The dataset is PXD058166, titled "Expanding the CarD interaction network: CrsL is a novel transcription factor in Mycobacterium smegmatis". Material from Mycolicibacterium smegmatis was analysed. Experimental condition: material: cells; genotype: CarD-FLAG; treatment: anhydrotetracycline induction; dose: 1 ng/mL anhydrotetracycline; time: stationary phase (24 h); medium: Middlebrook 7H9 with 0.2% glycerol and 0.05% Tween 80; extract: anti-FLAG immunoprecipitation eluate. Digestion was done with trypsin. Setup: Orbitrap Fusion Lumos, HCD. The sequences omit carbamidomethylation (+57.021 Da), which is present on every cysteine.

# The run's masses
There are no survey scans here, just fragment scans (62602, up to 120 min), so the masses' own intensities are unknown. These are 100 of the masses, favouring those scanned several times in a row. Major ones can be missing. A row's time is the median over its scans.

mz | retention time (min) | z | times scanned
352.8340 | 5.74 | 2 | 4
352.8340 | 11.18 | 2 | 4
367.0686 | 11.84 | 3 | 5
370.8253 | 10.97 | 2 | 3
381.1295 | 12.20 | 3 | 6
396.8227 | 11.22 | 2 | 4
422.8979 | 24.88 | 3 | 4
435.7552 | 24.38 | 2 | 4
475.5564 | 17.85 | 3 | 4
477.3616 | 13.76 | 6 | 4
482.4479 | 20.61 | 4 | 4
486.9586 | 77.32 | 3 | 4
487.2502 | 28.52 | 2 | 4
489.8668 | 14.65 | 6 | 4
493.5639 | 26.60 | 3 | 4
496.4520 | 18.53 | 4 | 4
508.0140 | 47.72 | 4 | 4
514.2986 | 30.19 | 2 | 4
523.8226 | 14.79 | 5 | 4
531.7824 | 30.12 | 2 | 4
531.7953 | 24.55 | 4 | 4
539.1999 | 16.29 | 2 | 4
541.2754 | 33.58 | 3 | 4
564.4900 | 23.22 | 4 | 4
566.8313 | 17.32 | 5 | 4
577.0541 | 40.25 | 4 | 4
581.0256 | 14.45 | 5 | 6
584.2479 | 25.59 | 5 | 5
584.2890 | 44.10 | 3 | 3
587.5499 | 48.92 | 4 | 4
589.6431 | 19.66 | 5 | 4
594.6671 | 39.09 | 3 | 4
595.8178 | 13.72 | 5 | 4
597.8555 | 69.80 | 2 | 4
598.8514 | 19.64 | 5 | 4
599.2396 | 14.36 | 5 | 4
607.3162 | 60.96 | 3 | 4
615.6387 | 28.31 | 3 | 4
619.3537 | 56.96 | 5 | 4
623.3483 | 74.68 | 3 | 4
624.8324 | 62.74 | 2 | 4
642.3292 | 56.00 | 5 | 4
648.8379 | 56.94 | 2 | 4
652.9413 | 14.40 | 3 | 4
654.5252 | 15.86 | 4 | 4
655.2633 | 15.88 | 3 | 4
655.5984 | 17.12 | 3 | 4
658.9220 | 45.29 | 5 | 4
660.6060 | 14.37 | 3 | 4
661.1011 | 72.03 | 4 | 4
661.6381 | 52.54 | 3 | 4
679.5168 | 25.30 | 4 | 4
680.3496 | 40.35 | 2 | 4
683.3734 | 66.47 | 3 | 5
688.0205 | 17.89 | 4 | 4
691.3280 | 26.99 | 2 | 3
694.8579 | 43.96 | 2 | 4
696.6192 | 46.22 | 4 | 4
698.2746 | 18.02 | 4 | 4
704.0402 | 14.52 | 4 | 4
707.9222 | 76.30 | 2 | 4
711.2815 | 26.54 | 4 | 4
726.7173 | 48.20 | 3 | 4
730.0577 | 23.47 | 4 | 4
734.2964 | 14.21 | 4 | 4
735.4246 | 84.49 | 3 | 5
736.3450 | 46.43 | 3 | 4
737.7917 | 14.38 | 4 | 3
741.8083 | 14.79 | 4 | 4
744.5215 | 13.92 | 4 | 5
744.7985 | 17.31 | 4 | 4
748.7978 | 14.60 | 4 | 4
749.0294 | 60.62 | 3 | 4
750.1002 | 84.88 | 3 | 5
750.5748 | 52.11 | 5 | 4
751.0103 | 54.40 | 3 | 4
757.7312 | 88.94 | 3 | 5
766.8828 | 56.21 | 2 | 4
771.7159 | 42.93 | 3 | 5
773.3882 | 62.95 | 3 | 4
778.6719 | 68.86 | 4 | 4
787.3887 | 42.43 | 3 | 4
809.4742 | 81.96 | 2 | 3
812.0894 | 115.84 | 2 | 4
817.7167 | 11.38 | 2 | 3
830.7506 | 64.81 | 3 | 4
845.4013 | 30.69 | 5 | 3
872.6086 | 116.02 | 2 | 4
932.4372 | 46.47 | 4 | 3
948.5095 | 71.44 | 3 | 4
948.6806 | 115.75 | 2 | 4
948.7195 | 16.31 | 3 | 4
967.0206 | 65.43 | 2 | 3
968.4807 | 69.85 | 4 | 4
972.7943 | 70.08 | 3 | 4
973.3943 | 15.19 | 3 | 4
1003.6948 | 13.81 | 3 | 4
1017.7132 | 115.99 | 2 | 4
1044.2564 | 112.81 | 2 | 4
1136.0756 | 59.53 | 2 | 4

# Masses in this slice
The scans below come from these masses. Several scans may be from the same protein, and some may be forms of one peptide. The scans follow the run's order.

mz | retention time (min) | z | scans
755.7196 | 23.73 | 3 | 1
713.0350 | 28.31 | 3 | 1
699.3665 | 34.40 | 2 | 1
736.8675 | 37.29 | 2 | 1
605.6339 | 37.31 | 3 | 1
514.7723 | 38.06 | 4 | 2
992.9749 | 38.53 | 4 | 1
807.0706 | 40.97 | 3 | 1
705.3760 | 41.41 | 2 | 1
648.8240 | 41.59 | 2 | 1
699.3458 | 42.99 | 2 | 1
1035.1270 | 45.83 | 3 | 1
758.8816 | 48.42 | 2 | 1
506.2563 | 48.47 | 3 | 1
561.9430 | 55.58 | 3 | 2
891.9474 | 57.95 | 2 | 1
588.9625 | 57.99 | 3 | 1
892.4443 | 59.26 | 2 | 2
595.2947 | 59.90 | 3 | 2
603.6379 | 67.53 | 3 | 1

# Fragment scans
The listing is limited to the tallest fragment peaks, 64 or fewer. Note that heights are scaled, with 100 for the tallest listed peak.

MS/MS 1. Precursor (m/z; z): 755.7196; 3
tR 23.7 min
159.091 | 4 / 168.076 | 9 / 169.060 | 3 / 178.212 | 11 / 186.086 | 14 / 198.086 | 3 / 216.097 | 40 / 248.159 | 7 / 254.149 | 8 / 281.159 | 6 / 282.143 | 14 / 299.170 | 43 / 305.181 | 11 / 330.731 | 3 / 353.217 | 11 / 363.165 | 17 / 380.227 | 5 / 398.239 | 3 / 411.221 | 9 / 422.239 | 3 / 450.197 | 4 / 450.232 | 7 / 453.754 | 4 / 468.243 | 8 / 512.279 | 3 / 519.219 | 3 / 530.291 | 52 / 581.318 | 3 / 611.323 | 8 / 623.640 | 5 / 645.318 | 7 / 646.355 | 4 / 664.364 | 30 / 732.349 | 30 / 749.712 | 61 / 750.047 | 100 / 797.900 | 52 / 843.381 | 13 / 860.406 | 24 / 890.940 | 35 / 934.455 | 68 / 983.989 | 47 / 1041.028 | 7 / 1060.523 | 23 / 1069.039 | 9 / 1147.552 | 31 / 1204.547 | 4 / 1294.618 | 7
Fragment matches: 248.159 -> y2; 411.221 -> y3; 664.364 -> y6; 453.754 -> y8²⁺; 797.900 -> y15²⁺; 890.940 -> y16²⁺; 934.455 -> y17²⁺; 983.989 -> y18²⁺; 1069.039 -> y20²⁺; 186.086 -> b2; 299.170 -> b3; 398.239 -> b4; 646.355 -> y6-H2O; 1060.523 -> y20-NH3²⁺; 168.076 -> b2-H2O; 169.060 -> b2-NH3; 281.159 -> b3-H2O; 282.143 -> b3-NH3; 380.227 -> b4-H2O; 468.243 -> b5-NH3; 749.712 -> p-H2O³⁺; 750.047 -> p-NH3³⁺; 254.149 -> int(PGV); 159.091 -> immonium W
Potential peptides:
* QGIVSWGSGCAQKNKPGVYTK [99%]
Source protein: Serine protease 1 (PRSS1, P00760, Bos taurus), a common contaminant

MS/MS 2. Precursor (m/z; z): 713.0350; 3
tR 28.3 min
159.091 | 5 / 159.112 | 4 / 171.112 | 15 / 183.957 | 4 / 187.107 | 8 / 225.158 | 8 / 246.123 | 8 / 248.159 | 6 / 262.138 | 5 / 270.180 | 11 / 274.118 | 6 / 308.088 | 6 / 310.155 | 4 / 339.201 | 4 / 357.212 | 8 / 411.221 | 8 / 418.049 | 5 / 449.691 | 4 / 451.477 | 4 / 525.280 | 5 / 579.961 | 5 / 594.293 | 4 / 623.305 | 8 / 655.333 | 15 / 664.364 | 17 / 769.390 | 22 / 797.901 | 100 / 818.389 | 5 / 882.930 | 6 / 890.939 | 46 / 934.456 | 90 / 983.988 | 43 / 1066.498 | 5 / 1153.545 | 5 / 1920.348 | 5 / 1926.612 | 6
Compared with scan 1, this peptide measures about 128.05 Da lighter. Shared peaks include that scan's y2, y3, y6, y15²⁺, y16²⁺, y17²⁺ and y18²⁺. Shifted by that mass: that scan's b3 to 171.112 (b2 here), b4 to 270.180 (b3 here).
Fragment matches: 248.159 -> y2; 411.221 -> y3; 664.364 -> y6; 769.390 -> y14²⁺; 797.901 -> y15²⁺; 890.939 -> y16²⁺; 934.456 -> y17²⁺; 623.305 -> y17³⁺; 983.988 -> y18²⁺; 171.112 -> b2; 270.180 -> b3; 357.212 -> b4; 339.201 -> b4-H2O; 525.280 -> b5-H2O; 159.112 -> int(VS-CO); 187.107 -> int(VS); 246.123 -> int(SW-CO); 274.118 -> int(SW); 159.091 -> immonium W
Potential peptides:
* GIVSWGSGCAQKNKPGVYTK [90%]
Source protein: Serine protease 1 (PRSS1, P00760, Bos taurus), a common contaminant

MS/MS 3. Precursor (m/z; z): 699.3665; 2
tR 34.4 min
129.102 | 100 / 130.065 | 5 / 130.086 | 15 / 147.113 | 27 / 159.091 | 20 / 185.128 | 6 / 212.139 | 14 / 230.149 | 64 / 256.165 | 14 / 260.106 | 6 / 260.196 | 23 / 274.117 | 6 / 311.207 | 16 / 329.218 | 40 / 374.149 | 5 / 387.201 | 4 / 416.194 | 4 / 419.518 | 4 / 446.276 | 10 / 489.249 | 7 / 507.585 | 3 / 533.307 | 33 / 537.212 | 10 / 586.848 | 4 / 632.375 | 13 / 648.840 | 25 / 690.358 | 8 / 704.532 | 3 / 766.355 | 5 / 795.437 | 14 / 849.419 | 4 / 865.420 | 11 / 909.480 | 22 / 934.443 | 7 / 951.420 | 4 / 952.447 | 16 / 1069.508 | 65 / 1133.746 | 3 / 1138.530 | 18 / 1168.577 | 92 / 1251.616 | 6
Fragment matches: 147.113 -> y1; 260.196 -> y2; 446.276 -> y3; 533.307 -> y4; 632.375 -> y5; 795.437 -> y6; 909.480 -> y7; 1069.508 -> y8; 1168.577 -> y9; 648.840 -> y10²⁺; 230.149 -> b2; 329.218 -> b3; 489.249 -> b4; 766.355 -> b6; 865.420 -> b7; 952.447 -> b8; 1138.530 -> b9; 1251.616 -> b10; 129.102 -> y1-H2O; 130.086 -> y1-NH3; 212.139 -> b2-H2O; 311.207 -> b3-H2O; 934.443 -> b8-H2O; 690.358 -> p-H2O²⁺; 260.106 -> int(VC); 274.117 -> int(SW); 374.149 -> int(VCN); 387.201 -> int(SWI); 537.212 -> int(VCNY); 159.091 -> immonium W
Potential peptides:
* TKVCNYVSWIK [99%]
Source protein: Serine protease 1 (PRSS1, P00760, Bos taurus), a common contaminant

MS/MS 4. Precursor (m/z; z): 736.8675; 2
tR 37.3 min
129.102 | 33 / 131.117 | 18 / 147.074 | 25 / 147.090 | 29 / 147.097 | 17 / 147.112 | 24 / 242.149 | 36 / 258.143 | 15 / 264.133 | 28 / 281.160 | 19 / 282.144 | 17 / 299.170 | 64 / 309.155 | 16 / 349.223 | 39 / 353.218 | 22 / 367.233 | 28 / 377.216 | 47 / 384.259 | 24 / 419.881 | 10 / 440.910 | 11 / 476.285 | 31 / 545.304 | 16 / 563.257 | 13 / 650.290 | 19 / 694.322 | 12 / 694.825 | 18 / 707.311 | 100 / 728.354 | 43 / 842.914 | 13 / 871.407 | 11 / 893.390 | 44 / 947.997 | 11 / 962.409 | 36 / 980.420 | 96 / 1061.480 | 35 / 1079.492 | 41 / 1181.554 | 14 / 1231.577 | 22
Fragment matches: no ion series assigned
Potential peptides: no peptide assigned

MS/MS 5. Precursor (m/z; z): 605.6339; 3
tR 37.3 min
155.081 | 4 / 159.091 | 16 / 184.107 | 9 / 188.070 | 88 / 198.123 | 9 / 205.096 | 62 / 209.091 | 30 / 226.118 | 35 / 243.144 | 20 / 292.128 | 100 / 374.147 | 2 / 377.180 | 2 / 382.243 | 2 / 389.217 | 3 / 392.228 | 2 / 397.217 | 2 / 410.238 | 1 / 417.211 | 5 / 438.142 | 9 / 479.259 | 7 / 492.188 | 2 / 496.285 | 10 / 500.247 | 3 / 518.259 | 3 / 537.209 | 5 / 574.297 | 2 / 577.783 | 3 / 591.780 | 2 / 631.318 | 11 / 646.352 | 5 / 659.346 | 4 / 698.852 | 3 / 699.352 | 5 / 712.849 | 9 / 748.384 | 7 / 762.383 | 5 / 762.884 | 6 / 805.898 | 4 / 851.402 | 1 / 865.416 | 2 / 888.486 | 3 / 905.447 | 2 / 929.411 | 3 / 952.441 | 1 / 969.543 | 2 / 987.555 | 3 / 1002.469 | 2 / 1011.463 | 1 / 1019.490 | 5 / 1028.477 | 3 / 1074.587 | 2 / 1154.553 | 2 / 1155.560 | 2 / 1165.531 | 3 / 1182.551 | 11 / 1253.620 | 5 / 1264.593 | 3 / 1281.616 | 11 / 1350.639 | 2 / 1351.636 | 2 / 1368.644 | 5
Fragment matches: 205.096 -> y1; 292.128 -> y2; 243.144 -> b2; 397.217 -> b4; 496.285 -> b5; 659.346 -> b6; 888.486 -> b8; 987.555 -> b9; 574.297 -> b10²⁺; 631.318 -> b11²⁺; 712.849 -> b12²⁺; 762.383 -> b13²⁺; 805.898 -> b14²⁺; 226.118 -> b2-NH3; 479.259 -> b5-NH3; 969.543 -> b9-H2O; 155.081 -> int(PG); 374.147 -> int(VCN); 377.180 -> int(NYV); 382.243 -> int(KPGV); 417.211 -> int(PGVY); 438.142 -> int(CNY); 518.259 -> int(PGVYT); 537.209 -> int(VCNY); 646.352 -> int(PGVYTK); 159.091 -> immonium W; 762.884 -> b13²⁺ iso1
Potential peptides:
* NKPGVYTKVCNYVSW [99%]
Source protein: Serine protease 1 (PRSS1, P00760, Bos taurus), a common contaminant

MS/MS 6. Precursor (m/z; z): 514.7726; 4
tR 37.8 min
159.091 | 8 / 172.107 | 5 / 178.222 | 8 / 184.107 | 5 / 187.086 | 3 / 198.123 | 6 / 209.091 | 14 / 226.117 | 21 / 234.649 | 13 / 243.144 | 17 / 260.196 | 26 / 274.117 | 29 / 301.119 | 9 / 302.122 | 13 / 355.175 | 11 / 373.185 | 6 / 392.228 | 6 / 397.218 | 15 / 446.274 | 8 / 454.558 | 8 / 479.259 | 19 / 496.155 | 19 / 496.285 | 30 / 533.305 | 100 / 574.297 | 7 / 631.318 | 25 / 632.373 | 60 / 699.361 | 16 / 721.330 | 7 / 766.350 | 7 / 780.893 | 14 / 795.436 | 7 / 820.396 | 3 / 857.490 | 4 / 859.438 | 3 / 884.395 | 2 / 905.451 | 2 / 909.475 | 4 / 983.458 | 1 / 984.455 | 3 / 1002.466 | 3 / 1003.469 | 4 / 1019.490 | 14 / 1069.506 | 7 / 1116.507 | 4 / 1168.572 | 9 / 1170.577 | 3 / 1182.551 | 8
Against scan 5, this peptide measures about 241.18 Da heavier. Shared peaks include that scan's b2, b4, b5, b10²⁺ and b11²⁺. Moved by the same mass: scan 5's y1 to 446.274 (y3 here), y2 to 533.305 (y4 here).
Fragment matches: 260.196 -> y2; 446.274 -> y3; 533.305 -> y4; 632.373 -> y5; 795.436 -> y6; 909.475 -> y7; 1069.506 -> y8; 1168.572 -> y9; 699.361 -> y11²⁺; 780.893 -> y12²⁺; 243.144 -> b2; 397.218 -> b4; 496.285 -> b5; 574.297 -> b10²⁺; 631.318 -> b11²⁺; 226.117 -> b2-NH3; 479.259 -> b5-NH3; 274.117 -> int(SW); 355.175 -> int(VSW-H2O); 373.185 -> int(VSW); 159.091 -> immonium W
Potential peptides:
* NKPGVYTKVCNYVSWIK [99%]
Source protein: Serine protease 1 (PRSS1, P00760, Bos taurus), a common contaminant

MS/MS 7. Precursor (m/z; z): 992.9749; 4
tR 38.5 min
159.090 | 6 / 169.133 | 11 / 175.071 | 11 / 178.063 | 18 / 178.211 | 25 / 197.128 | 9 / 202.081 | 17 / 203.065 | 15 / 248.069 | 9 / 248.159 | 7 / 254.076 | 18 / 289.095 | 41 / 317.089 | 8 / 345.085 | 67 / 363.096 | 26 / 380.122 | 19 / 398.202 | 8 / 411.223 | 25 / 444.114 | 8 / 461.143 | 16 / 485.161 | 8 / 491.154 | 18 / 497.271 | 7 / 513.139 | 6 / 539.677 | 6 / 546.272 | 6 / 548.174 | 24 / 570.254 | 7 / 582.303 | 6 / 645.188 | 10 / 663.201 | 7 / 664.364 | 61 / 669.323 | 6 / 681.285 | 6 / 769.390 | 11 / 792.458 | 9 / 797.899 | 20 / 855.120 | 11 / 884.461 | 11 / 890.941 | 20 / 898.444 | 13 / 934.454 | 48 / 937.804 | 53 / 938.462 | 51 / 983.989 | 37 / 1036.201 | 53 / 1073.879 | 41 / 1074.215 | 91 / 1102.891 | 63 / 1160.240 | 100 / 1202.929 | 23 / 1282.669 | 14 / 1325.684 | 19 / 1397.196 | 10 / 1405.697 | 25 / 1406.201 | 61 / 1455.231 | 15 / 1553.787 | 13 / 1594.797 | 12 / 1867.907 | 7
Compared with scan 1, this peptide measures about 1703.73 Da heavier. Shared peaks include scan 1's y2, y3, y6, y15²⁺, y16²⁺, y17²⁺ and y18²⁺.
Fragment matches: 248.159 -> y2; 411.223 -> y3; 664.364 -> y6; 792.458 -> y7; 769.390 -> y14²⁺; 1594.797 -> y15; 797.899 -> y15²⁺; 890.941 -> y16²⁺; 1867.907 -> y17; 934.454 -> y17²⁺; 983.989 -> y18²⁺; 855.120 -> y24³⁺; 1325.684 -> y25²⁺; 1405.697 -> y26²⁺; 1455.231 -> y27²⁺; 1073.879 -> y31³⁺; 1102.891 -> y32³⁺; 1160.240 -> y34³⁺; 1202.929 -> y35³⁺; 203.065 -> b2; 363.096 -> b3; 491.154 -> b4; 548.174 -> b5; 663.201 -> b6; 1397.196 -> y26-NH3²⁺; 345.085 -> b3-H2O; 645.188 -> b6-H2O; 175.071 -> a2; 169.133 -> int(PV-CO); 197.128 -> int(PV); 202.081 -> int(SGG); 248.069 -> int(SC); 289.095 -> int(CQ); 461.143 -> int(CQGD); 159.090 -> immonium W; 1074.215 -> y31³⁺ iso1; 1406.201 -> y26²⁺ iso1
Potential peptides:
* DSCQGDSGGPVVCSGKLQGIVSWGSGCAQKNKPGVYTK [99%]
Source protein: Serine protease 1 (PRSS1, P00760, Bos taurus), a common contaminant

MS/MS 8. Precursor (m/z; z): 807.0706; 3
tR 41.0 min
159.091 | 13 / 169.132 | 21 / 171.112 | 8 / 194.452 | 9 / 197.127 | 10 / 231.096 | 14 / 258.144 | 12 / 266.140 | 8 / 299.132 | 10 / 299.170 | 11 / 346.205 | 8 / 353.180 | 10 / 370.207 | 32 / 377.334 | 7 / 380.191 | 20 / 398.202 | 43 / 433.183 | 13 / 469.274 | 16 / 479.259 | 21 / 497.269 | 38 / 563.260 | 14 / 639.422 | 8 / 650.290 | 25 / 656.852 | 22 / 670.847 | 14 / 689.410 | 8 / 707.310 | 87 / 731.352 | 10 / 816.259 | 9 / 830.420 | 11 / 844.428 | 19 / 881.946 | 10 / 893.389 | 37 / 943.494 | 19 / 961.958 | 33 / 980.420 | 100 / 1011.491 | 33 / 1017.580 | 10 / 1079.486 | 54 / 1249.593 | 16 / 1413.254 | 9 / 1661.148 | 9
Fragment matches: 346.205 -> y3; 563.260 -> y5; 650.290 -> y6; 707.310 -> y7; 893.389 -> y8; 980.420 -> y9; 1079.486 -> y10; 1249.593 -> y12; 881.946 -> y17²⁺; 961.958 -> y18²⁺; 1011.491 -> y19²⁺; 299.132 -> b4; 398.202 -> b5; 497.269 -> b6; 670.847 -> b14²⁺; 258.144 -> y2-NH3; 380.191 -> b5-H2O; 479.259 -> b6-H2O; 370.207 -> a5; 469.274 -> a6; 169.132 -> int(PV-CO); 171.112 -> int(GI); 197.127 -> int(PV); 299.170 -> int(LQG); 433.183 -> int(CSGK); 159.091 -> immonium W
Potential peptides:
* SGGPVVCSGKLQGIVSWGSGCAQK [99%]
Source protein: Serine protease 1 (PRSS1, P00760, Bos taurus), a common contaminant

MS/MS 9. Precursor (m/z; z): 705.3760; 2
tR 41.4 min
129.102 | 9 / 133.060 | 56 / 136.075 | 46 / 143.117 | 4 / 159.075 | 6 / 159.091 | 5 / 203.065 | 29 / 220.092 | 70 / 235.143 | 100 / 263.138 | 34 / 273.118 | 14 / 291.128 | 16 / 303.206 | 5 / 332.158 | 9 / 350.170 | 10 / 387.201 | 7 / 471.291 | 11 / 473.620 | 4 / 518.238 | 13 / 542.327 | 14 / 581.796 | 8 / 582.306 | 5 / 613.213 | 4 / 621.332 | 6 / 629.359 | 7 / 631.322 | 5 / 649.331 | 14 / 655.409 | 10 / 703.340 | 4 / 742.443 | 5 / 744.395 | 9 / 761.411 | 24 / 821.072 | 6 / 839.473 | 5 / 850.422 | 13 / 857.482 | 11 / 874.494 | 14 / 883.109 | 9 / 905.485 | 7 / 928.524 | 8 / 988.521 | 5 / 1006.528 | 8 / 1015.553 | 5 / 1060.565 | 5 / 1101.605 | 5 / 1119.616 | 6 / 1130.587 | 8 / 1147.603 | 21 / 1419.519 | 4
Fragment matches: 133.060 -> y1; 220.092 -> y2; 291.128 -> y3; 761.411 -> y7; 874.494 -> y8; 1060.565 -> y9; 1147.603 -> y10; 263.138 -> b2; 350.170 -> b3; 649.331 -> b5; 905.485 -> b7; 1006.528 -> b8; 1119.616 -> b9; 203.065 -> y2-NH3; 273.118 -> y3-H2O; 1130.587 -> y10-NH3; 332.158 -> b3-H2O; 518.238 -> b4-H2O; 631.322 -> b5-H2O; 988.521 -> b8-H2O; 1101.605 -> b9-H2O; 235.143 -> a2; 621.332 -> a5; 159.075 -> int(AS); 387.201 -> int(SWI); 471.291 -> int(IKQT); 136.075 -> immonium Y; 159.091 -> immonium W
Potential peptides:
* YVSWIKQTIASN [99%]
Source protein: Serine protease 1 (PRSS1, P00760, Bos taurus), a common contaminant

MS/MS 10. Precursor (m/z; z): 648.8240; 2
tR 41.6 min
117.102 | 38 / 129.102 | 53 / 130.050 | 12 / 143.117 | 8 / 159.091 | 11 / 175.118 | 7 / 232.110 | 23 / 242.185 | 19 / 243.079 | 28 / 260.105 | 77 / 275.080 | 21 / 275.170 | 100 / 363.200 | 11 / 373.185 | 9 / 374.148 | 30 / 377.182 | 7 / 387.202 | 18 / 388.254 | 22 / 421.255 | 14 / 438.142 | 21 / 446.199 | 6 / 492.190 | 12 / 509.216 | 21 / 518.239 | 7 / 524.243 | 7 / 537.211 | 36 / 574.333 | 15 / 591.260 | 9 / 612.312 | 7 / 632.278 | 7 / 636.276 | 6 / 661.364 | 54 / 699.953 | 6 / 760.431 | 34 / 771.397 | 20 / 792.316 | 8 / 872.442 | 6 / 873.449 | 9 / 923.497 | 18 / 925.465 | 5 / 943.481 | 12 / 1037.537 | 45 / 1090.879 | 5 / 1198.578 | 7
Fragment matches: 275.170 -> y2; 388.254 -> y3; 574.333 -> y4; 661.364 -> y5; 760.431 -> y6; 923.497 -> y7; 1037.537 -> y8; 260.105 -> b2; 374.148 -> b3; 537.211 -> b4; 636.276 -> b5; 130.050 -> y1-NH3; 232.110 -> a2; 509.216 -> a4; 242.185 -> int(IK); 275.080 -> int(CN); 373.185 -> int(VSW); 377.182 -> int(NYV); 387.202 -> int(SWI); 438.142 -> int(CNY); 159.091 -> immonium W
Potential peptides:
* VCNYVSWIKQ [99%]
Source protein: Serine protease 1 (PRSS1, P00760, Bos taurus), a common contaminant

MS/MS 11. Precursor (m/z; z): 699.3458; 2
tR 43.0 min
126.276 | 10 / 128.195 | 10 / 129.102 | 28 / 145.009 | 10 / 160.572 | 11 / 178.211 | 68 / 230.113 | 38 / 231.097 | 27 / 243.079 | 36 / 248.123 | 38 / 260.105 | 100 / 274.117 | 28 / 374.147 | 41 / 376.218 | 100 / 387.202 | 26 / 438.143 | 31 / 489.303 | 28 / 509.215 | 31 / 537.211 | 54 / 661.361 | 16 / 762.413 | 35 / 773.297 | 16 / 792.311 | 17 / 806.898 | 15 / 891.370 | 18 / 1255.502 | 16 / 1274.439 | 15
Against scan 10, the neutral mass is about 101.04 Da heavier. Shared peaks include scan 10's b2, b3 and b4. Moved by the same mass: that scan's y2 to 376.218 (y3 here), y3 to 489.303 (y4 here), y5 to 762.413 (y6 here).
Fragment matches: 248.123 -> y2; 376.218 -> y3; 489.303 -> y4; 762.413 -> y6; 260.105 -> b2; 374.147 -> b3; 537.211 -> b4; 230.113 -> y2-H2O; 231.097 -> y2-NH3; 891.370 -> b7-H2O; 509.215 -> a4; 274.117 -> int(SW); 387.202 -> int(SWI); 438.143 -> int(CNY)
Potential peptides:
* VCNYVSWIKQT [99%]
Source protein: Serine protease 1 (PRSS1, P00760, Bos taurus), a common contaminant

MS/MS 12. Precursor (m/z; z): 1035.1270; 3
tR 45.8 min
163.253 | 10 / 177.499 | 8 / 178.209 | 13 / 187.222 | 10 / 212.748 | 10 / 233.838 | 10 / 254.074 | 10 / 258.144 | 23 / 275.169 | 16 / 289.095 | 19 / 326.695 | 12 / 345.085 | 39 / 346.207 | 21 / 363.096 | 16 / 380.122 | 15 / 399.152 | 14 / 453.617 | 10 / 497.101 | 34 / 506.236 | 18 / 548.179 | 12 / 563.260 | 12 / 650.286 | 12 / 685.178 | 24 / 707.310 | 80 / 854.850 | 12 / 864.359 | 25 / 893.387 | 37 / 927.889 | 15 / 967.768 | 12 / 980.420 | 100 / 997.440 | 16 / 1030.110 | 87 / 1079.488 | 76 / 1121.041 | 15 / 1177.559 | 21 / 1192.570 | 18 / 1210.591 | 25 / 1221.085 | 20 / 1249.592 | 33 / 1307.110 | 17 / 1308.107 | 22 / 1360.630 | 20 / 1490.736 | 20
Relative to scan 8, the neutral mass is about 684.17 Da heavier. The peaks in common include that scan's y3, y5, y6, y7, y8, y9, y10 and y12.
Fragment matches: 275.169 -> y2; 346.207 -> y3; 506.236 -> y4; 563.260 -> y5; 650.286 -> y6; 707.310 -> y7; 893.387 -> y8; 980.420 -> y9; 1079.488 -> y10; 1192.570 -> y11; 1249.592 -> y12; 1490.736 -> y14; 1307.110 -> y26²⁺; 967.768 -> y28³⁺; 363.096 -> b3; 548.179 -> b5; 685.178 -> b6; 927.889 -> b18²⁺; 258.144 -> y2-NH3; 1360.630 -> y13-NH3; 345.085 -> b3-H2O; 854.850 -> b17-H2O²⁺; 289.095 -> int(CQ)
Potential peptides:
* DSCQGDSGGPVVCSGKLQGIVSWGSGCAQK, carrying a sodium ion in place of a proton (+21.982 Da) at an undetermined site [90%]
Source protein: Serine protease 1 (PRSS1, P00760, Bos taurus), a common contaminant

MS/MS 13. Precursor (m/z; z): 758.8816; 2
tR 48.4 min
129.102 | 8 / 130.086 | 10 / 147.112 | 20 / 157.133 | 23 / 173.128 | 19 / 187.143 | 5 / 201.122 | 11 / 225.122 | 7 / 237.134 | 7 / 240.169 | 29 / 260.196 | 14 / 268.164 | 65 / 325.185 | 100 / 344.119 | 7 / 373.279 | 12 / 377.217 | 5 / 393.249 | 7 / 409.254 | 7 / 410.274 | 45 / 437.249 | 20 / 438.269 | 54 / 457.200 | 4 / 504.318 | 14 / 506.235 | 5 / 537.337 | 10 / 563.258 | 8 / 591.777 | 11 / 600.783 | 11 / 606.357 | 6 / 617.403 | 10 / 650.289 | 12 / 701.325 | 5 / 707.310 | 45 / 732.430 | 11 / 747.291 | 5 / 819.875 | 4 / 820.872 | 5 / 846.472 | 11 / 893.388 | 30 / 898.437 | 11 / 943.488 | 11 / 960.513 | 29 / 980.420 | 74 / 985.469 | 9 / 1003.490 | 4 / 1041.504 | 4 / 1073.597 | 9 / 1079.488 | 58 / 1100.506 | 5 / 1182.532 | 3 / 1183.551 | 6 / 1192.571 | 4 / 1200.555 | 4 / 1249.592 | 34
Against scan 8, the neutral mass is about 902.44 Da lighter. The peaks in common include that scan's y5, y6, y7, y8, y9, y10 and y12.
Fragment matches: 147.112 -> y1; 506.235 -> y4; 563.258 -> y5; 650.289 -> y6; 707.310 -> y7; 893.388 -> y8; 980.420 -> y9; 1079.488 -> y10; 1192.571 -> y11; 1249.592 -> y12; 268.164 -> b2; 325.185 -> b3; 438.269 -> b4; 537.337 -> b5; 129.102 -> y1-H2O; 130.086 -> y1-NH3; 606.357 -> b6-H2O; 240.169 -> a2; 410.274 -> a4
Potential peptides:
* (+26)-LQGIVSWGSGCAQK [90%]
Source protein: Serine protease 1 (PRSS1, P00760, Bos taurus), a common contaminant

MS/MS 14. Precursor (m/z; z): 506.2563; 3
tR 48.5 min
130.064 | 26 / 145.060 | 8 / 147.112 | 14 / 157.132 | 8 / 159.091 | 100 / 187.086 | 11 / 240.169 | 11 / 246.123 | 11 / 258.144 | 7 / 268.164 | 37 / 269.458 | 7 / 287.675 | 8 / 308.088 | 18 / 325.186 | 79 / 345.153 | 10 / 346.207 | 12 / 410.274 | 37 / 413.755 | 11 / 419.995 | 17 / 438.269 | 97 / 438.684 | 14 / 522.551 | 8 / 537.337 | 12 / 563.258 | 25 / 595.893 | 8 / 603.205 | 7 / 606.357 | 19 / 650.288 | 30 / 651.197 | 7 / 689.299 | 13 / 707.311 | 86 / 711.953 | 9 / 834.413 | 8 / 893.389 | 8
Same neutral mass as scan 13, in a different charge state and at about the same time. The peaks in common include that scan's b3, b4, b5, y1, y5, y6, y7 and y8.
Fragment matches: 147.112 -> y1; 346.207 -> y3; 563.258 -> y5; 650.288 -> y6; 707.311 -> y7; 893.389 -> y8; 268.164 -> b2; 325.186 -> b3; 438.269 -> b4; 537.337 -> b5; 258.144 -> y2-NH3; 689.299 -> y7-H2O; 345.153 -> y7-H2O²⁺; 438.684 -> y8-NH3²⁺; 606.357 -> b6-H2O; 240.169 -> a2; 410.274 -> a4; 145.060 -> int(GS); 159.091 -> immonium W
Potential peptides:
* (+26)-LQGIVSWGSGCAQK [90%]
Source protein: Serine protease 1 (PRSS1, P00760, Bos taurus), a common contaminant

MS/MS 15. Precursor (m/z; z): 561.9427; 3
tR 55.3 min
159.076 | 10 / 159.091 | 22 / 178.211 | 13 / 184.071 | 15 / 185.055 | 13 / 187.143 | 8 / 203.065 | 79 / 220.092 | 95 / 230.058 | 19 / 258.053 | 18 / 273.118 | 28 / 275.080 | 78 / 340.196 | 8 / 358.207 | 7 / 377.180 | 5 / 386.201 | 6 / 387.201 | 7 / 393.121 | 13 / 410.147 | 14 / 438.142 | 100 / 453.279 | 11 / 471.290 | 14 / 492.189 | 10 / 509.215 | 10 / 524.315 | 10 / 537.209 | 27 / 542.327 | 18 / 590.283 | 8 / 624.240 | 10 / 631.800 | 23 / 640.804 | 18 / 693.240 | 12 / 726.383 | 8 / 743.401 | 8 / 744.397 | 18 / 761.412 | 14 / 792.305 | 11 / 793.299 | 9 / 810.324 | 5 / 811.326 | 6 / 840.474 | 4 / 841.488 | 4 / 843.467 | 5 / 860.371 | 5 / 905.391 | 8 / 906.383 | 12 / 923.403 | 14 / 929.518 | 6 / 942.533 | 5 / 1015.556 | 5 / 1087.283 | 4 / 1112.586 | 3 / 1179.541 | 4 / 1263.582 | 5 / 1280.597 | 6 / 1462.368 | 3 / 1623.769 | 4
Against scan 9, the neutral mass is about 274.07 Da heavier. Shared peaks include scan 9's y2 and y7. Moved by the same mass: that scan's b2 to 537.209 (b4 here), b3 to 624.240 (b5 here), b5 to 923.403 (b7 here), b8 to 1280.597 (b10 here).
Fragment matches: 220.092 -> y2; 761.412 -> y7; 275.080 -> b2; 438.142 -> b3; 537.209 -> b4; 624.240 -> b5; 810.324 -> b6; 923.403 -> b7; 590.283 -> b9²⁺; 1280.597 -> b10; 640.804 -> b10²⁺; 203.065 -> y2-NH3; 273.118 -> y3-H2O; 386.201 -> y4-H2O; 743.401 -> y7-H2O; 258.053 -> b2-NH3; 792.305 -> b6-H2O; 793.299 -> b6-NH3; 905.391 -> b7-H2O; 906.383 -> b7-NH3; 1263.582 -> b10-NH3; 631.800 -> b10-H2O²⁺; 410.147 -> a3; 509.215 -> a4; 159.076 -> int(AS); 340.196 -> int(KQT-H2O); 358.207 -> int(KQT); 377.180 -> int(NYV); 387.201 -> int(SWI); 471.290 -> int(IKQT); 159.091 -> immonium W
Potential peptides:
* CNYVSWIKQTIASN [99%]
Source protein: Serine protease 1 (PRSS1, P00760, Bos taurus), a common contaminant

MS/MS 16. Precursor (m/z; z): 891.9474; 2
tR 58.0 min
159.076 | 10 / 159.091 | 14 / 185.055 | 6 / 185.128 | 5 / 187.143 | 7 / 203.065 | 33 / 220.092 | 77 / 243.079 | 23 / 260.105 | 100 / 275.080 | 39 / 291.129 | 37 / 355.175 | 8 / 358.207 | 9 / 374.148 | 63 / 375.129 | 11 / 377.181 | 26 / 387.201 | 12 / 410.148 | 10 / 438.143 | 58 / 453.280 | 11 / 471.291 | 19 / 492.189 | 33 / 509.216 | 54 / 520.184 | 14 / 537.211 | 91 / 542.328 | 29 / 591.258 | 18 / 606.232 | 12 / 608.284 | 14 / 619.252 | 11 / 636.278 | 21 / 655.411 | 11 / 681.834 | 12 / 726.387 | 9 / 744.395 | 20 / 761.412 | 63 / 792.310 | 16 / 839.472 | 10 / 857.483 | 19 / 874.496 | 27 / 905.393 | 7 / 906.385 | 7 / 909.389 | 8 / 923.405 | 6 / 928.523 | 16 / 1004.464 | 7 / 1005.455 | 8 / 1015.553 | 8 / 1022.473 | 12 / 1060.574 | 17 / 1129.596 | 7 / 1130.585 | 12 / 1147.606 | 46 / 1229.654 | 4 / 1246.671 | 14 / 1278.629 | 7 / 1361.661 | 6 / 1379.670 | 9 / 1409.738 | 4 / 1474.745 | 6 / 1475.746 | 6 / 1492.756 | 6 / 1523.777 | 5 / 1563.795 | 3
Relative to scan 15, this peptide measures about 99.07 Da heavier. Shared peaks include that scan's y2 and y7. Shifted by that mass: that scan's b2 to 374.148 (b3 here), b3 to 537.211 (b4 here), b4 to 636.278 (b5 here), b6 to 909.389 (b7 here), b7 to 1022.473 (b8 here).
Fragment matches: 220.092 -> y2; 291.129 -> y3; 761.412 -> y7; 874.496 -> y8; 1060.574 -> y9; 1147.606 -> y10; 1246.671 -> y11; 1409.738 -> y12; 1523.777 -> y13; 260.105 -> b2; 374.148 -> b3; 537.211 -> b4; 636.278 -> b5; 909.389 -> b7; 1022.473 -> b8; 1278.629 -> b10; 1379.670 -> b11; 1492.756 -> b12; 1563.795 -> b13; 203.065 -> y2-NH3; 1129.596 -> y10-H2O; 1130.585 -> y10-NH3; 1229.654 -> y11-NH3; 520.184 -> b4-NH3; 619.252 -> b5-NH3; 1004.464 -> b8-H2O; 1005.455 -> b8-NH3; 1361.661 -> b11-H2O; 1474.745 -> b12-H2O; 509.216 -> a4; 608.284 -> a5; 159.076 -> int(AS); 185.128 -> int(IA); 275.080 -> int(CN); 358.207 -> int(KQT); 377.181 -> int(NYV); 387.201 -> int(SWI); 438.143 -> int(CNY); 471.291 -> int(IKQT); 159.091 -> immonium W; 1475.746 -> b12-H2O iso1
Potential peptides:
* VCNYVSWIKQTIASN [99%]
Source protein: Serine protease 1 (PRSS1, P00760, Bos taurus), a common contaminant

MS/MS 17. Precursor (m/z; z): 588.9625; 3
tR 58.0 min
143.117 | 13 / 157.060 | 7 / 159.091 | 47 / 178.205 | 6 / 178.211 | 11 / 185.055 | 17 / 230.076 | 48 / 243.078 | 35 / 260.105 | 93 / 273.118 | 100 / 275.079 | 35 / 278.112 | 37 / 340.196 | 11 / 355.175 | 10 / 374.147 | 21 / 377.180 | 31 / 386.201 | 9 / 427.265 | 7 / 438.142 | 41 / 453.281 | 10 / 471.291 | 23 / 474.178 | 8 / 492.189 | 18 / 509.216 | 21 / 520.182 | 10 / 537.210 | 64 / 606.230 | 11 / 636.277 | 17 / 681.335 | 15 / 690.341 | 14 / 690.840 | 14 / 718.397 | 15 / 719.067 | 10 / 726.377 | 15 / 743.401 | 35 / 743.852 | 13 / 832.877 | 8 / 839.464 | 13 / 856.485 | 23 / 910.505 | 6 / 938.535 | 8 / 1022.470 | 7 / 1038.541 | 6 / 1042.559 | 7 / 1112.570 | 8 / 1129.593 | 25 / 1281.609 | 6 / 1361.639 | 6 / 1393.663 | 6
Against scan 16, the neutral mass is about 18.01 Da lighter. Recurring here: that scan's b2, b3, b4, b5 and b8. Shifted by that mass: scan 16's y3 to 273.118, y7 to 743.401, y8 to 856.485, y9 to 1042.559, y10 to 1129.593.
Fragment matches: 273.118 -> y3; 386.201 -> y4; 743.401 -> y7; 856.485 -> y8; 1042.559 -> y9; 1129.593 -> y10; 260.105 -> b2; 374.147 -> b3; 537.210 -> b4; 636.277 -> b5; 1022.470 -> b8; 690.341 -> b11²⁺; 185.055 -> y2-NH3; 726.377 -> y7-NH3; 839.464 -> y8-NH3; 1112.570 -> y10-NH3; 520.182 -> b4-NH3; 681.335 -> b11-H2O²⁺; 509.216 -> a4; 275.079 -> int(CN); 278.112 -> int(NY); 377.180 -> int(NYV); 438.142 -> int(CNY); 471.291 -> int(IKQT); 159.091 -> immonium W; 690.840 -> b11²⁺ iso1
Potential peptides:
* VCNYVSWIKQTIAS(-h2o)N [85%]
Source protein: Serine protease 1 (PRSS1, P00760, Bos taurus), a common contaminant

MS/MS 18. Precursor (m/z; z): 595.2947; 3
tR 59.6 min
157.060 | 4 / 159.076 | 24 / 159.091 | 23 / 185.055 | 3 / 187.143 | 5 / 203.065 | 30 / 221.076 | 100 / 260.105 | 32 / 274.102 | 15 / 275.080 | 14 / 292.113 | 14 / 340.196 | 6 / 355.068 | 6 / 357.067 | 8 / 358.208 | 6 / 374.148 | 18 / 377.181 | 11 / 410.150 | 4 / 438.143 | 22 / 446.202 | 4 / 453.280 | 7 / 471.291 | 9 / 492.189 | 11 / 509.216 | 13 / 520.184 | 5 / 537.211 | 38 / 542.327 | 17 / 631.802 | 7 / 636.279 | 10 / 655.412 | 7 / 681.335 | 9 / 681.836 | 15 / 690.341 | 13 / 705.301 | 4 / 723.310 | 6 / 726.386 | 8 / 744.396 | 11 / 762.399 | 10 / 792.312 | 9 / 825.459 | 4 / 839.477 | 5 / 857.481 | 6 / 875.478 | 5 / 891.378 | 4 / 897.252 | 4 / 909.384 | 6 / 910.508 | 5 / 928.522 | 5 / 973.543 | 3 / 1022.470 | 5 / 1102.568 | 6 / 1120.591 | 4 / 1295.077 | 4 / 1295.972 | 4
Against scan 16, the neutral mass is about 0.98 Da heavier. The peaks in common include scan 16's b2, b3, b4, b5, b7 and b8. Shifted by that mass: scan 16's y2 to 221.076, y3 to 292.113, y7 to 762.399, y8 to 875.478.
Fragment matches: 221.076 -> y2; 292.113 -> y3; 762.399 -> y7; 875.478 -> y8; 260.105 -> b2; 374.148 -> b3; 537.211 -> b4; 636.279 -> b5; 723.310 -> b6; 909.384 -> b7; 1022.470 -> b8; 690.341 -> b11²⁺; 203.065 -> y2-H2O; 274.102 -> y3-H2O; 520.184 -> b4-NH3; 705.301 -> b6-H2O; 891.378 -> b7-H2O; 681.335 -> b11-H2O²⁺; 509.216 -> a4; 159.076 -> int(AS); 275.080 -> int(CN); 340.196 -> int(KQT-H2O); 358.208 -> int(KQT); 377.181 -> int(NYV); 438.143 -> int(CNY); 471.291 -> int(IKQT); 159.091 -> immonium W
Potential peptides:
* VCNYVSWIKQTIASN(deam) [98%]
Source protein: Serine protease 1 (PRSS1, P00760, Bos taurus), a common contaminant

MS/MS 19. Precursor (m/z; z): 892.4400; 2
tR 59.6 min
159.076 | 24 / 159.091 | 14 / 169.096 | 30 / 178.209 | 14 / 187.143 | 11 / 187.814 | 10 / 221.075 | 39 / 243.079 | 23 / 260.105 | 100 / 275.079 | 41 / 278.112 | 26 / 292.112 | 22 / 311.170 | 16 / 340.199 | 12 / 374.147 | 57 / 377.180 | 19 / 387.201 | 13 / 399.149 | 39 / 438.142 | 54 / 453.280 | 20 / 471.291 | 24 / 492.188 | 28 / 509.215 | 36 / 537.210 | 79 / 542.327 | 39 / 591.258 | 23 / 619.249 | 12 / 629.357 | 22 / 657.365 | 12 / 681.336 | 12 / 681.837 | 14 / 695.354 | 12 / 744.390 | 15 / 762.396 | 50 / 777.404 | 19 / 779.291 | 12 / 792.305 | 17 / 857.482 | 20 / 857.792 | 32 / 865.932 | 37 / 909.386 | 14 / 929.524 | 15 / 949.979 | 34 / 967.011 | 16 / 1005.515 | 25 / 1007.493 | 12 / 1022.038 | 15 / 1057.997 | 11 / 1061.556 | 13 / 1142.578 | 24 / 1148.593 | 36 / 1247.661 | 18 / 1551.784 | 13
Same neutral mass as scan 18, in a different charge state and at about the same time. Recurring here: that scan's b2, b3, b4, b7, y2, y3 and y7.
Fragment matches: 221.075 -> y2; 292.112 -> y3; 762.396 -> y7; 1061.556 -> y9; 1148.593 -> y10; 1247.661 -> y11; 260.105 -> b2; 374.147 -> b3; 537.210 -> b4; 909.386 -> b7; 744.390 -> y7-H2O; 619.249 -> b5-NH3; 681.336 -> b11-H2O²⁺; 509.215 -> a4; 377.180 -> int(NYV); 387.201 -> int(SWI); 438.142 -> int(CNY); 471.291 -> int(IKQT); 159.091 -> immonium W; 681.837 -> b11-H2O²⁺ iso1
Potential peptides:
* VCNYVSWIKQTIASN(deam) [98%]
Source protein: Serine protease 1 (PRSS1, P00760, Bos taurus), a common contaminant

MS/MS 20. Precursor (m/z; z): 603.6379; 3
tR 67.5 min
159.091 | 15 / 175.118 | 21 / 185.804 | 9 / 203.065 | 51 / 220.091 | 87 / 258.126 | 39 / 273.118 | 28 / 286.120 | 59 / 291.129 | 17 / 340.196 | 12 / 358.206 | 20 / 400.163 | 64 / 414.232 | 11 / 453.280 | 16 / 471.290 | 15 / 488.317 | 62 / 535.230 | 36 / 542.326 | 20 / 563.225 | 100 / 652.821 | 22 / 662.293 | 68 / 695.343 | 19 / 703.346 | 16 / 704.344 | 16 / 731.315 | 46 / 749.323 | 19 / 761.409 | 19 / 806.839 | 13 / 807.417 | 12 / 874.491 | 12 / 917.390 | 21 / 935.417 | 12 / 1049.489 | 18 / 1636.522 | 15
Relative to scan 16, the neutral mass is about 26.01 Da heavier. Recurring here: that scan's y2, y3, y7 and y8. Shifted by that mass: that scan's b2 to 286.120, b3 to 400.163, b4 to 563.225, b5 to 662.293.
Fragment matches: 220.091 -> y2; 291.129 -> y3; 761.409 -> y7; 874.491 -> y8; 286.120 -> b2; 400.163 -> b3; 563.225 -> b4; 662.293 -> b5; 749.323 -> b6; 652.821 -> b10²⁺; 703.346 -> b11²⁺; 203.065 -> y2-NH3; 273.118 -> y3-H2O; 731.315 -> b6-H2O; 917.390 -> b7-H2O; 258.126 -> a2; 535.230 -> a4; 340.196 -> int(KQT-H2O); 358.206 -> int(KQT); 414.232 -> int(QTIA); 471.290 -> int(IKQT); 159.091 -> immonium W
Potential peptides:
* (+26)-VCNYVSWIKQTIASN [90%]
Source protein: Serine protease 1 (PRSS1, P00760, Bos taurus), a common contaminant

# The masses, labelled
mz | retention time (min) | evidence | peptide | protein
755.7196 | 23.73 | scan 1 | QGIVSWGSGCAQKNKPGVYTK | PRSS1 of Bos taurus, a contaminant
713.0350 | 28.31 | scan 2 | GIVSWGSGCAQKNKPGVYTK | PRSS1 of Bos taurus, a contaminant
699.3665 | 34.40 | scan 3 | TKVCNYVSWIK | PRSS1 of Bos taurus, a contaminant
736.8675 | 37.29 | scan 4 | no label | -
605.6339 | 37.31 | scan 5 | NKPGVYTKVCNYVSW | PRSS1 of Bos taurus, a contaminant
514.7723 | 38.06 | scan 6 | NKPGVYTKVCNYVSWIK | PRSS1 of Bos taurus, a contaminant
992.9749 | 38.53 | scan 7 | DSCQGDSGGPVVCSGKLQGIVSWGSGCAQKNKPGVYTK | PRSS1 of Bos taurus, a contaminant
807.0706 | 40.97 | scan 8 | SGGPVVCSGKLQGIVSWGSGCAQK | PRSS1 of Bos taurus, a contaminant
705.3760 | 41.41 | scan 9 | YVSWIKQTIASN | PRSS1 of Bos taurus, a contaminant
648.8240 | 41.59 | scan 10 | VCNYVSWIKQ | PRSS1 of Bos taurus, a contaminant
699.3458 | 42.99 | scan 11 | VCNYVSWIKQT | PRSS1 of Bos taurus, a contaminant
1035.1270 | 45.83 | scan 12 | DSCQGDSGGPVVCSGKLQGIVSWGSGCAQK with a sodium ion in place of a proton (+21.982 Da) (unlocalised) | PRSS1 of Bos taurus, a contaminant
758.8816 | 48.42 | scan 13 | (+26)-LQGIVSWGSGCAQK | PRSS1 of Bos taurus, a contaminant
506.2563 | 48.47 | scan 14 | (+26)-LQGIVSWGSGCAQK | PRSS1 of Bos taurus, a contaminant
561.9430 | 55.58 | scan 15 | CNYVSWIKQTIASN | PRSS1 of Bos taurus, a contaminant
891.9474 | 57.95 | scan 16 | VCNYVSWIKQTIASN | PRSS1 of Bos taurus, a contaminant
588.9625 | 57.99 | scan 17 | VCNYVSWIKQTIAS(-h2o)N | PRSS1 of Bos taurus, a contaminant
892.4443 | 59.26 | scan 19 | VCNYVSWIKQTIASN(deam) | PRSS1 of Bos taurus, a contaminant
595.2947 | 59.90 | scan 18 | VCNYVSWIKQTIASN(deam) | PRSS1 of Bos taurus, a contaminant
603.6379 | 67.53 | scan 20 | (+26)-VCNYVSWIKQTIASN | PRSS1 of Bos taurus, a contaminant

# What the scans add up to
- Scans 1, 2, 3, 5, 6, 7, 8, 9, 10, 11, 12, 13, 14, 15, 16, 17, 18, 19 and 20: 14 peptides of Serine protease 1 (PRSS1, P00760, Bos taurus), a common contaminant. These scans cover residues 194-246 of its 246 residues.